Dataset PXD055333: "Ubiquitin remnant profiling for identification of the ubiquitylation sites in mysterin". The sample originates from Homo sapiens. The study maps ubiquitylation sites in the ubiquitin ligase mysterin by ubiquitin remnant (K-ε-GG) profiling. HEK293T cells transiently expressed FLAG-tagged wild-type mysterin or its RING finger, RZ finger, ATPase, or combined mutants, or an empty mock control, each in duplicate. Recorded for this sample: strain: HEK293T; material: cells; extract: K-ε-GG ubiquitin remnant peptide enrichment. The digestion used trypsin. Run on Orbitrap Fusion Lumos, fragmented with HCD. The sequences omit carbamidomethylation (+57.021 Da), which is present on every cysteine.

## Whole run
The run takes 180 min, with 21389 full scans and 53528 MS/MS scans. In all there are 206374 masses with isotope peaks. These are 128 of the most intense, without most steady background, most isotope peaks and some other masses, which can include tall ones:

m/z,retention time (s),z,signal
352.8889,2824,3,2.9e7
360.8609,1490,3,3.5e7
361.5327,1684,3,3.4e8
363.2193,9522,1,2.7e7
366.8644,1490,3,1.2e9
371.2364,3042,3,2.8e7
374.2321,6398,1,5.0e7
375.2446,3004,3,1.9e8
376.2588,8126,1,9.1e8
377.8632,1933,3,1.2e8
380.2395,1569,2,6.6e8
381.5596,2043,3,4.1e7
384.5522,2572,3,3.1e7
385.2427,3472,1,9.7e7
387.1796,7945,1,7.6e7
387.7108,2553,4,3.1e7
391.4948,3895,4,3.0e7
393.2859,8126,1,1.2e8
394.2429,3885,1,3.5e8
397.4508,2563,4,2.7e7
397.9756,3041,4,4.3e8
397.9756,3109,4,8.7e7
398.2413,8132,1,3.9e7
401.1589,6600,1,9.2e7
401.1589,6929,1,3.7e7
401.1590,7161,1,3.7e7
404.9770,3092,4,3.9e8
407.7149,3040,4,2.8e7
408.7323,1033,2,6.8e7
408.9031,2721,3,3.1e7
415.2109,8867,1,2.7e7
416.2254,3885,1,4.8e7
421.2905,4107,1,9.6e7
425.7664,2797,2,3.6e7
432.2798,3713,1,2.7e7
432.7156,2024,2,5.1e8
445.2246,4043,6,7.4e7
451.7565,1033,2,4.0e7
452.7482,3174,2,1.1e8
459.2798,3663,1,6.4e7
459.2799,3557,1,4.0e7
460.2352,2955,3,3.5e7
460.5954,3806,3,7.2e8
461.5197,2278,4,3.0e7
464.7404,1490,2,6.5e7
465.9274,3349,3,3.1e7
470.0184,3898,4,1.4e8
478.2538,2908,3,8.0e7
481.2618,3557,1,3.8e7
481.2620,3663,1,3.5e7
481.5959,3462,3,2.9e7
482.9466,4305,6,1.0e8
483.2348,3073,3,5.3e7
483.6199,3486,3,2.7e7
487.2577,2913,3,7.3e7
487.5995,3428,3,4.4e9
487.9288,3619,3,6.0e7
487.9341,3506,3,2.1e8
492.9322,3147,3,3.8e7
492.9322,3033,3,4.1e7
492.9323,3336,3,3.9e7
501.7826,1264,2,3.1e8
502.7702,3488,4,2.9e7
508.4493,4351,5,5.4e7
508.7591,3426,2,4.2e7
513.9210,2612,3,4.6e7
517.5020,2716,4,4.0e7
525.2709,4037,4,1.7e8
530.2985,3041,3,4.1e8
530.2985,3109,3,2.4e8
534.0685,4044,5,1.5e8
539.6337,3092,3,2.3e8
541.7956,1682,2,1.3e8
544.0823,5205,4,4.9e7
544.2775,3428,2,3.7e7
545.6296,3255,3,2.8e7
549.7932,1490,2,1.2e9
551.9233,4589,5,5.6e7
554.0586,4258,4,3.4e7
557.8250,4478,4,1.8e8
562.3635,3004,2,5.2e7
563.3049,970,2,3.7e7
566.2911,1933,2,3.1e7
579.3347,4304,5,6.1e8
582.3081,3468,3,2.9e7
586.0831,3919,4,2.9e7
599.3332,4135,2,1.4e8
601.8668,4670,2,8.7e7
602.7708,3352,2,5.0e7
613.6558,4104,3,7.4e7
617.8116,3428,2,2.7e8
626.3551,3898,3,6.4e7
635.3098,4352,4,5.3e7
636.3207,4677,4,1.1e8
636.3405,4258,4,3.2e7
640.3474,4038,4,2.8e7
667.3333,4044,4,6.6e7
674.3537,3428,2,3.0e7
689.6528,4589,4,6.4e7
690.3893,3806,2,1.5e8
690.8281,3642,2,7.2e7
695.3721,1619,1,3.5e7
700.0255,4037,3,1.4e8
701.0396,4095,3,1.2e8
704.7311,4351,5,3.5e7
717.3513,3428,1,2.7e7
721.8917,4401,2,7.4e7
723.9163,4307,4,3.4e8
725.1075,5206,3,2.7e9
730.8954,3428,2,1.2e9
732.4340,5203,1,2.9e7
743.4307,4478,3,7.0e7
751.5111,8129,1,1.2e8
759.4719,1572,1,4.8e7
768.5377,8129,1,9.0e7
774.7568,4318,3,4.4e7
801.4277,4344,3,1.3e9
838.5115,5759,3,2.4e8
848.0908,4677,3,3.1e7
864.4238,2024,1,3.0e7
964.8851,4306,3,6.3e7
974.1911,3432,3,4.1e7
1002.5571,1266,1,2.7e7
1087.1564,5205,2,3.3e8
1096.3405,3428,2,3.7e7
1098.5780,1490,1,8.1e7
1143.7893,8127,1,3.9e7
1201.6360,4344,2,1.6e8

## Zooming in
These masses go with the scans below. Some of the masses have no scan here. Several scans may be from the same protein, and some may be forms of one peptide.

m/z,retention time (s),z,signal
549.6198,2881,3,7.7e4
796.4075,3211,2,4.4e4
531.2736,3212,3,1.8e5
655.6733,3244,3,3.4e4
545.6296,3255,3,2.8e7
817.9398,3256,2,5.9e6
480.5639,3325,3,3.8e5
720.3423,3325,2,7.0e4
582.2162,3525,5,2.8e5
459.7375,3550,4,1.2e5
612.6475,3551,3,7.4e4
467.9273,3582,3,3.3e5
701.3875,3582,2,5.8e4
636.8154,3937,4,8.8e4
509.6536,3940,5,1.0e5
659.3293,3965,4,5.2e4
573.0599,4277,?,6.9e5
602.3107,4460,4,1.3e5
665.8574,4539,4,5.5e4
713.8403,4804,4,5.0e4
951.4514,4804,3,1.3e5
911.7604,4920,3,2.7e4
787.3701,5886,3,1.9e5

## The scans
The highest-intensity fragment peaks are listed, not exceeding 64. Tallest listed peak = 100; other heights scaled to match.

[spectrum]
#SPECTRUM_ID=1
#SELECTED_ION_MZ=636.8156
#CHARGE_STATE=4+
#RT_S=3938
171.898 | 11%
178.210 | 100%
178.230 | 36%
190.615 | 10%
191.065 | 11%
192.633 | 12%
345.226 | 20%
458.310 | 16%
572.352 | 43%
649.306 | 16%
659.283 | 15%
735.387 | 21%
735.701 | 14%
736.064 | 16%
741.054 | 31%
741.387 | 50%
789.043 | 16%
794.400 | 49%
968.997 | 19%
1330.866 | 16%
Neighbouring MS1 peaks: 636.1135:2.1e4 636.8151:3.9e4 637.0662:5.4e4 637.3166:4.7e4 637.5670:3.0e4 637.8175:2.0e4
Fragment ions:
345.226 → y3 +LGR
458.310 → y4 +L
572.352 → y5 +N
968.997 → y15^2
741.054 → y17^3 +QR
794.400 → y18^3 +C
741.387 → y17^3 isotope
Top hit: YCQRPCDNLHLCK[+114.0429]LNLLGR
Chance of being right: 0.90
Source protein: Zinc finger CCCH-type antiviral protein 1 (ZC3HAV1, Q7Z2W4)

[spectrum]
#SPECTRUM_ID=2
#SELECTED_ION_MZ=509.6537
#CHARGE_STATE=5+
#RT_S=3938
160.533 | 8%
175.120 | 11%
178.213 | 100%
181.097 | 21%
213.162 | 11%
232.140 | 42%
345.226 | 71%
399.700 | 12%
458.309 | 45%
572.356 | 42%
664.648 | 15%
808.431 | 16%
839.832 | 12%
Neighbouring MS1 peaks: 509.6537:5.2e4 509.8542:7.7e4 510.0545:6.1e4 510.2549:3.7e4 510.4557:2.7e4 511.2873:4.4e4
The same neutral mass as scan 1, at another charge and at about the same time. Recurring here: scan 1's y3, y4 and y5.
Fragment ions:
175.120 → y1 +R
232.140 → y2 +G
345.226 → y3 +L
458.309 → y4 +L
572.356 → y5 +N
Top hit: YCQRPCDNLHLCK[+114.0429]LNLLGR
Chance of being right: 0.90
Source protein: Zinc finger CCCH-type antiviral protein 1 (ZC3HAV1, Q7Z2W4)

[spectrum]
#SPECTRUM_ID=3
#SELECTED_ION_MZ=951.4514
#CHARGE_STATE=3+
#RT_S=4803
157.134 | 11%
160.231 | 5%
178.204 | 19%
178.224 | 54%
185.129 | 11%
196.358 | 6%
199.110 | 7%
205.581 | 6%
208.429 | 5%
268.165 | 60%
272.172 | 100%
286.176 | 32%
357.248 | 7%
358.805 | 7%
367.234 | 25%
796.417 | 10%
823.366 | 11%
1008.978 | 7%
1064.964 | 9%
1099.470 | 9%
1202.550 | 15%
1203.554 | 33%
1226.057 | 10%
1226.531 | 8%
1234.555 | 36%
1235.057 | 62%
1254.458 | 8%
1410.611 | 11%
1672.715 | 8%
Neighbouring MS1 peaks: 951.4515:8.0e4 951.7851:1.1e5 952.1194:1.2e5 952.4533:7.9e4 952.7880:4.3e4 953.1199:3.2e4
Fragment ions:
272.172 → y2 +PR
1064.964 → y17^2
1234.555 → y20^2 +PEL
185.129 → b2 +AL
286.176 → b3 +T
1202.550 → y20-CH4SO^2
268.165 → b3-H2O
367.234 → b4-H2O
157.134 → a2
1235.057 → y20^2 isotope
Top hit: ALTVPELTQQVFDAK[+114.0429]NM[+15.9949]M[+15.9949]AACDPR
Chance of being right: 0.90
Source protein: Tubulin beta chain (TUBB, P07437)

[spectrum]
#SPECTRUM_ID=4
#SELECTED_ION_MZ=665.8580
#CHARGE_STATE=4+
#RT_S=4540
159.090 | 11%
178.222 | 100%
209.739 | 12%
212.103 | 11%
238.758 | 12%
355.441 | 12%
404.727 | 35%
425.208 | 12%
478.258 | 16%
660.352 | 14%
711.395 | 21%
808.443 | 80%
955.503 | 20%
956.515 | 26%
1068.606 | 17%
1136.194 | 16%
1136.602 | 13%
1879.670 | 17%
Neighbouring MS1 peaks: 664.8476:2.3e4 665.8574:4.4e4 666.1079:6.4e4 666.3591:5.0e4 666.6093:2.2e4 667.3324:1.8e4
Fragment ions:
711.395 → y7
808.443 → y8 +P
404.727 → y8^2
955.503 → y9 +F
478.258 → y9^2
1068.606 → y10 +L
425.208 → b5-H2O
159.090 → W immonium
Top hit: AAATQPAK[+114.0429]SPGAQLWLFPSAAGLHR
Chance of being right: 0.60
Could also be: none of these [0.40]
Source protein: E3 ISG15--protein ligase HERC5 (HERC5, Q9UII4), if the peptide is right

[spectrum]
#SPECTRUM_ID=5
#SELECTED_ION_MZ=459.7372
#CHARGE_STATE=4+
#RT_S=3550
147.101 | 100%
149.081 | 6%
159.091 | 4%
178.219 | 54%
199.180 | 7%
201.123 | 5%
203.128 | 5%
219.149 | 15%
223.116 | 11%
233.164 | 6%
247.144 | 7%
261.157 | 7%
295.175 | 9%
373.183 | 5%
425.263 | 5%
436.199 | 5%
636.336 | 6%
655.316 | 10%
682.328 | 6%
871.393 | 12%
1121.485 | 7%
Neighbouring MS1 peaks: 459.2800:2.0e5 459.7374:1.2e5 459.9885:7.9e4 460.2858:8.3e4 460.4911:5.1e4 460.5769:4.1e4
Fragment ions:
425.263 → y3 +IHR
655.316 → y5 +DD
871.393 → y7 +SE
436.199 → y7^2
1121.485 → y9 +SY
247.144 → b2 +VF
219.149 → a2
Top hit: VFIIK[+114.0429]SYSEDDIHR
Chance of being right: 0.90
Source protein: YTH domain-containing family protein 1 (YTHDF1, Q9BYJ9) (or a close relative)

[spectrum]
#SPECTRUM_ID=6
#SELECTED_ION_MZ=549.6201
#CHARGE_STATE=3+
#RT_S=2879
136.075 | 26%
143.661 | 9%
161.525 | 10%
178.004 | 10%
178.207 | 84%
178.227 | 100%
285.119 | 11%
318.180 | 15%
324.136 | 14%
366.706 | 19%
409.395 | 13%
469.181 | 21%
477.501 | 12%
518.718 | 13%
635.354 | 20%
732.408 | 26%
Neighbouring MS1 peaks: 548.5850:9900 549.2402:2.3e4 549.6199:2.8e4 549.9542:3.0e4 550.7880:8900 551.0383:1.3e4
Fragment ions:
635.354 → y5
318.180 → y5^2
732.408 → y6 +P
366.706 → y6^2
136.075 → Y immonium
Top hit: YPFHK[+114.0429]QPPTYVR
Chance of being right: 0.60
Could also be: none of these [0.40]
Source protein: Lipase maturation factor 2 (LMF2, Q9BU23), if the peptide is right

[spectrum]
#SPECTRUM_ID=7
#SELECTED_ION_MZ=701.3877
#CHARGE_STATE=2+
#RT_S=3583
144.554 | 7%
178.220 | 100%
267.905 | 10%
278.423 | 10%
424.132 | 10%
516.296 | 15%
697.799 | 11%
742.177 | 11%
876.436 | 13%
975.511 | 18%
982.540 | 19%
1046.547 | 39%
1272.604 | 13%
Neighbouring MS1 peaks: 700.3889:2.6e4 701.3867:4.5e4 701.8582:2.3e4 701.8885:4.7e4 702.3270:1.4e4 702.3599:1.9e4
Fragment ions:
516.296 → y4
876.436 → y7 +NM[+15.9949]V
975.511 → y8 +V
1046.547 → y9 +A
982.540 → y9-CH4SO
Top hit: K[+114.0429]LAVNM[+15.9949]VPFPR
Chance of being right: 0.90
Source protein: Tubulin beta chain (TUBB, P07437) (or a close relative)

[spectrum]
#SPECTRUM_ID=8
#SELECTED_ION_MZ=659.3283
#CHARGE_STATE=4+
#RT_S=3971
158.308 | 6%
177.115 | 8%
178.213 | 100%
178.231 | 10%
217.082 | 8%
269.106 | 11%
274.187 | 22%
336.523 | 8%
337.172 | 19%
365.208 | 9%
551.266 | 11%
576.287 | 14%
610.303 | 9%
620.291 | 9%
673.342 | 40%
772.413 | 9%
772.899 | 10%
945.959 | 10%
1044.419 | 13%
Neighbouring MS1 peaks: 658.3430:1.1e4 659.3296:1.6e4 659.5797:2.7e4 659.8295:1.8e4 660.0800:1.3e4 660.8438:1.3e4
Fragment ions:
576.287 → y4
673.342 → y5 +P
337.172 → y5^2
269.106 → b2 +MH
610.303 → b4 +VK[+114.0429]
772.413 → b13^2
945.959 → b16^2 +MSE
Top hit: MHVK[+114.0429]SEASLHPVLMSEAPWNTR
Chance of being right: 0.90
Source protein: Actin-like protein 6A (ACTL6A, O96019)

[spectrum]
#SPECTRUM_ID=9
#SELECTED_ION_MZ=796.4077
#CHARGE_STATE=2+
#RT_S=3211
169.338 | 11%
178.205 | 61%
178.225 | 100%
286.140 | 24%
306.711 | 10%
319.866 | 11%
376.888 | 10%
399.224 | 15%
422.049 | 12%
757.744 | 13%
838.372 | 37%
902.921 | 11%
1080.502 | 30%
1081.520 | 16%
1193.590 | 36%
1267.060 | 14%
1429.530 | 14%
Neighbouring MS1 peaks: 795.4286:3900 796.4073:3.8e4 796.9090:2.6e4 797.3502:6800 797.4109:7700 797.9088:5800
Fragment ions:
838.372 → y7
1080.502 → y8 +K[+114.0429]
1193.590 → y9 +L
286.140 → b3 +ADV
399.224 → b4 +I
Top hit: ADVILK[+114.0429]YNADEAR
Chance of being right: 0.90
Source protein: Eukaryotic translation initiation factor 1A, X-chromosomal (EIF1AX, P47813) (or a close relative)

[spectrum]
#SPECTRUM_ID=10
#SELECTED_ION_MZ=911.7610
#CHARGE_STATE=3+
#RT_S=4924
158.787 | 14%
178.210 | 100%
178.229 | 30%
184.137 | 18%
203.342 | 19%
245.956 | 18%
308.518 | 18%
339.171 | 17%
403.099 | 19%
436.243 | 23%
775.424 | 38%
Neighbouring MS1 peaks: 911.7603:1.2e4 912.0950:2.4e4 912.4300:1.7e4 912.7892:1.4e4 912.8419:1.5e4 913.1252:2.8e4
Fragment ions:
775.424 → b7
Top hit: AGK[+114.0429]VYAAATEDMDCLTFGSPVLM[+15.9949]R
Chance of being right: 0.60
Could also be: none of these [0.40]
Source protein: Flap endonuclease 1 (FEN1, P39748), if the peptide is right

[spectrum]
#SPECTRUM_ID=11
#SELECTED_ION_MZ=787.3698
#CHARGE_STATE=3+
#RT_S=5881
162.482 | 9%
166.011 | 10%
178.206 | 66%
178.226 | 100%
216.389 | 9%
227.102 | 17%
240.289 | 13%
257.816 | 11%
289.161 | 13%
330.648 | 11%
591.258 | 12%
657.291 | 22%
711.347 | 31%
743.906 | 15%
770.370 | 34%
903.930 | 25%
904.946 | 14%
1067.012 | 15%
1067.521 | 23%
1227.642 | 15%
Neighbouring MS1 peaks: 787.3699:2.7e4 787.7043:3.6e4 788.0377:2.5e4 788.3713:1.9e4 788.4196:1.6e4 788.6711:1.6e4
Fragment ions:
289.161 → y3 +GGR
657.291 → y6 +CAH
770.370 → y7 +L
743.906 → y12^2
903.930 → y14^2 +CC
711.347 → y17^3 +PEV
Top hit: [+42.0106]-ADPEVCCFITK[+114.0429]ILCAHGGR
Chance of being right: 0.90
Source protein: Zinc finger CCCH-type antiviral protein 1 (ZC3HAV1, Q7Z2W4)

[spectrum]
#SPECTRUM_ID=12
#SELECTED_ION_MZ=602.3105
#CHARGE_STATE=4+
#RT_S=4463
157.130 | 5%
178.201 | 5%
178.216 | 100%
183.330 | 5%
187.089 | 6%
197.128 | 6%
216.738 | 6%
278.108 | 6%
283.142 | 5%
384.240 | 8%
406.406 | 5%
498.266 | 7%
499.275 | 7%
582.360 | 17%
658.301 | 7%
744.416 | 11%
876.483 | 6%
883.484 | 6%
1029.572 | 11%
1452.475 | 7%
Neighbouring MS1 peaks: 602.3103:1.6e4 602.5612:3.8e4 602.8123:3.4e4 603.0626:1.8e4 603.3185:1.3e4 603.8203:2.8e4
Fragment ions:
582.360 → y5
384.240 → y7^2 +GK
1029.572 → y9 +FD
744.416 → y13^2
Top hit: MMEN[+0.9840]GIK[+114.0429]PVYVFDGKPPQLK
Chance of being right: 0.60
Could also be: none of these [0.40]
Source protein: Flap endonuclease 1 (FEN1, P39748), if the peptide is right

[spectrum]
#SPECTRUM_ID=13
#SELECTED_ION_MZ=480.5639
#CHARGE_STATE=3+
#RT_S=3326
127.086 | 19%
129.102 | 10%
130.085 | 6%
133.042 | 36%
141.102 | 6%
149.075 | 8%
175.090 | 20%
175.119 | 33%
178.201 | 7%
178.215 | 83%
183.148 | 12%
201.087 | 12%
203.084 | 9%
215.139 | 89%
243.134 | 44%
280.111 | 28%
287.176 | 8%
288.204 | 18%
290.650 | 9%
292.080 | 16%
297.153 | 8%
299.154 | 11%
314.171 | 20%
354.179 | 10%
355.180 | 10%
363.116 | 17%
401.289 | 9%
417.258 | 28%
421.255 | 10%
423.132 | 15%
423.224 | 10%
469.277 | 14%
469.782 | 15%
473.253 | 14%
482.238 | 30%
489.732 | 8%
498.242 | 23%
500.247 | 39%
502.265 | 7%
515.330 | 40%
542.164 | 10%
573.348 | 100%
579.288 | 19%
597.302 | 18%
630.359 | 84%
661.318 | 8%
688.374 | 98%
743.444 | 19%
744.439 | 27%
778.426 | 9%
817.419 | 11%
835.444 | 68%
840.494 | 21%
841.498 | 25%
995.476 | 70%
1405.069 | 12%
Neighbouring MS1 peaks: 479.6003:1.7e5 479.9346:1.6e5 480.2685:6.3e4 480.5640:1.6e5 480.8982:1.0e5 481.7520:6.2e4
Fragment ions:
175.119 → y1 +R
417.258 → y2 +K[+114.0429]
573.348 → y4 +GV
287.176 → y4^2
688.374 → y5 +D
835.444 → y6 +F
995.476 → y7 +C
498.242 → y7^2
243.134 → b2 +LE
314.171 → b3 +A
489.732 → y7-NH3^2
215.139 → a2
175.090 → internal-AM-CO
201.087 → internal-EA
203.084 → internal-AM
292.080 → internal-MC
363.116 → internal-AMC
423.132 → internal-CFD
133.042 → C(cam) immonium
Top hit: LEAMCFDGVK[+114.0429]R
Chance of being right: 0.99
Source protein: Eukaryotic translation initiation factor 1A, X-chromosomal (EIF1AX, P47813)

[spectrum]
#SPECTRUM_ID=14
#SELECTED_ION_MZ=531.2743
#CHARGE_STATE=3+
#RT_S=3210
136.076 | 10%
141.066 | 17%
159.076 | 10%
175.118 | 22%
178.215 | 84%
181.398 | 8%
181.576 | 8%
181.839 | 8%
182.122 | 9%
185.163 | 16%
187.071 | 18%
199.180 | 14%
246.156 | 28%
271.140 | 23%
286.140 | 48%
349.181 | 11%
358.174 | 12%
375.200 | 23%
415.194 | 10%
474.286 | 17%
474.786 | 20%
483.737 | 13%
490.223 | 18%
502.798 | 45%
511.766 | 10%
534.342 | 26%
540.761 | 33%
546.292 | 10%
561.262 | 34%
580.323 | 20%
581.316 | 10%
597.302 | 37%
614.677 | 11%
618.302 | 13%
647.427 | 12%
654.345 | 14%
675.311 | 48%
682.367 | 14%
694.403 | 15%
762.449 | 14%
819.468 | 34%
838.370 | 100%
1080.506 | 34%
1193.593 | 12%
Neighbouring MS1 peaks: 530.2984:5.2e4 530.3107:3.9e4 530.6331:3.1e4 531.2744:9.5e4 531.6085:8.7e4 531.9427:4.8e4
Same neutral mass as scan 9, at another charge and at about the same time. Recurring here: that scan's b3, y7, y8 and y9.
Fragment ions:
175.118 → y1 +R
246.156 → y2 +A
375.200 → y3 +E
490.223 → y4 +D
561.262 → y5 +A
675.311 → y6 +N
838.370 → y7 +Y
1080.506 → y8 +K[+114.0429]
540.761 → y8^2
1193.593 → y9 +L
597.302 → y9^2
187.071 → b2 +AD
286.140 → b3 +V
358.174 → y3-NH3
159.076 → a2
136.076 → Y immonium
Top hit: ADVILK[+114.0429]YNADEAR
Chance of being right: 0.99
Source protein: Eukaryotic translation initiation factor 1A, X-chromosomal (EIF1AX, P47813) (or a close relative)

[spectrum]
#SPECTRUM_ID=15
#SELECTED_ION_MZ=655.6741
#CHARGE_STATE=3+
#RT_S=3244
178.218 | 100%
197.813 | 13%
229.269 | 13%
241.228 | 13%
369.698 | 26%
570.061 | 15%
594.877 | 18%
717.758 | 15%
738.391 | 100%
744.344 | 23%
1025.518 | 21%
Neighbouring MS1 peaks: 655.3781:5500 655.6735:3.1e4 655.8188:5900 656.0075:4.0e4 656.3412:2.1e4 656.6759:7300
Fragment ions:
738.391 → y6
369.698 → y6^2
1025.518 → y9 +SSI
744.344 → b6
Top hit: DGK[+114.0429]EVTPVSSIPVETHR
Chance of being right: 0.60
Could also be: none of these [0.40]
Source protein: Endoplasmic reticulum transmembrane helix translocase (ATP13A1, Q9HD20), if the peptide is right

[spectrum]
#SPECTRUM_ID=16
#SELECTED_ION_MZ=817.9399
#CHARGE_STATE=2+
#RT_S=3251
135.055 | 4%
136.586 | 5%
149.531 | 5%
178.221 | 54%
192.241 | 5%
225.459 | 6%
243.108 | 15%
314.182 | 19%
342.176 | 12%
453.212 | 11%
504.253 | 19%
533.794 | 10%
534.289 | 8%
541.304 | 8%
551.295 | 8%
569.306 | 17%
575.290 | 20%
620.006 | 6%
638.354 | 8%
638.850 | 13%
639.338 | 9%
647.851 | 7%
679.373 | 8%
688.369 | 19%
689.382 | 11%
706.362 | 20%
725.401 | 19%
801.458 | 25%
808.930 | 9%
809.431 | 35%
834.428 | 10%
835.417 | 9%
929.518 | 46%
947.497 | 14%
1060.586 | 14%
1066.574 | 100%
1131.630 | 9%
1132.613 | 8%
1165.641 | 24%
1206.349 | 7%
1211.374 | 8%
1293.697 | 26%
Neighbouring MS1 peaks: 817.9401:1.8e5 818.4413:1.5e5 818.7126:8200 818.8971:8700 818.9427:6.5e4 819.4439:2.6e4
Fragment ions:
504.253 → y6
575.290 → y7 +A
688.369 → y8 +L
801.458 → y9 +L
929.518 → y10 +Q
1066.574 → y11 +H
533.794 → y11^2
1165.641 → y12 +V
1293.697 → y13 +Q
725.401 → y15^2 +GV
243.108 → b4
342.176 → b5 +V
569.306 → b7 +QV
706.362 → b8 +H
834.428 → b9 +Q
947.497 → b10 +L
1060.586 → b11 +L
1131.630 → b12 +A
638.354 → b14^2 +GS
638.850 → y13-NH3^2
453.212 → b6-NH3
551.295 → b7-H2O
314.182 → a5
808.930 → precursor-H2O^2
809.431 → precursor-NH3^2
Top hit: GGAGVQVHQLLAGSGGAR
Chance of being right: 0.99
Source protein: E3 ISG15--protein ligase HERC5 (HERC5, Q9UII4)

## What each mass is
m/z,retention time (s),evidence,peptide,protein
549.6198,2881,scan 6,YPFHK[+114.0429]QPPTYVR (uncertain),"LMF2, if the peptide is right"
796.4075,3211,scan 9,ADVILK[+114.0429]YNADEAR,EIF1AX (or a close relative)
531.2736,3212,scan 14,ADVILK[+114.0429]YNADEAR,EIF1AX (or a close relative)
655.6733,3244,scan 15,DGK[+114.0429]EVTPVSSIPVETHR (uncertain),"ATP13A1, if the peptide is right"
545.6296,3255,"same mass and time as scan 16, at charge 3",GGAGVQVHQLLAGSGGAR,HERC5
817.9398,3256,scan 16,GGAGVQVHQLLAGSGGAR,HERC5
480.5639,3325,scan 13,LEAMCFDGVK[+114.0429]R,EIF1AX
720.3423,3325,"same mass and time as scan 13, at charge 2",LEAMCFDGVK[+114.0429]R,EIF1AX
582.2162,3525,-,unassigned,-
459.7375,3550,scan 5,VFIIK[+114.0429]SYSEDDIHR,YTHDF1 (or a close relative)
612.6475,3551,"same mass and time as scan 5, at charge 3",VFIIK[+114.0429]SYSEDDIHR,YTHDF1 (or a close relative)
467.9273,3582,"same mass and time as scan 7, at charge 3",K[+114.0429]LAVNM[+15.9949]VPFPR,TUBB (or a close relative)
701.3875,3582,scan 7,K[+114.0429]LAVNM[+15.9949]VPFPR,TUBB (or a close relative)
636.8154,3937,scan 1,YCQRPCDNLHLCK[+114.0429]LNLLGR,ZC3HAV1
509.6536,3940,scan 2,YCQRPCDNLHLCK[+114.0429]LNLLGR,ZC3HAV1
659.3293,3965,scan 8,MHVK[+114.0429]SEASLHPVLMSEAPWNTR,ACTL6A
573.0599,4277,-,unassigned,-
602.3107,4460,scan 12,MMEN[+0.9840]GIK[+114.0429]PVYVFDGKPPQLK (uncertain),"FEN1, if the peptide is right"
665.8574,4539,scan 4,AAATQPAK[+114.0429]SPGAQLWLFPSAAGLHR (uncertain),"HERC5, if the peptide is right"
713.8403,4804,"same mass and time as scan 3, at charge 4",ALTVPELTQQVFDAK[+114.0429]NM[+15.9949]M[+15.9949]AACDPR,TUBB
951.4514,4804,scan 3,ALTVPELTQQVFDAK[+114.0429]NM[+15.9949]M[+15.9949]AACDPR,TUBB
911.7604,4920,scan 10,AGK[+114.0429]VYAAATEDMDCLTFGSPVLM[+15.9949]R (uncertain),"FEN1, if the peptide is right"
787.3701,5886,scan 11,[+42.0106]-ADPEVCCFITK[+114.0429]ILCAHGGR,ZC3HAV1

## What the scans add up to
- Scans 1, 2 and 11: 2 peptides of Zinc finger CCCH-type antiviral protein 1 (ZC3HAV1, Q7Z2W4). These scans cover residues 2-20 and 77-95 of its 902 residues.
- Scans 3 and 7: 2 peptides of Tubulin beta chain (TUBB, P07437). These scans cover residues 252-262 and 283-306 of its 444 residues. 1 of the peptides could also come from a close relative.
- Scans 9, 13 and 14: 2 peptides of Eukaryotic translation initiation factor 1A, X-chromosomal (EIF1AX, P47813). These scans cover residues 47-57 and 89-101 of its 144 residues. 1 of the peptides could also come from a close relative.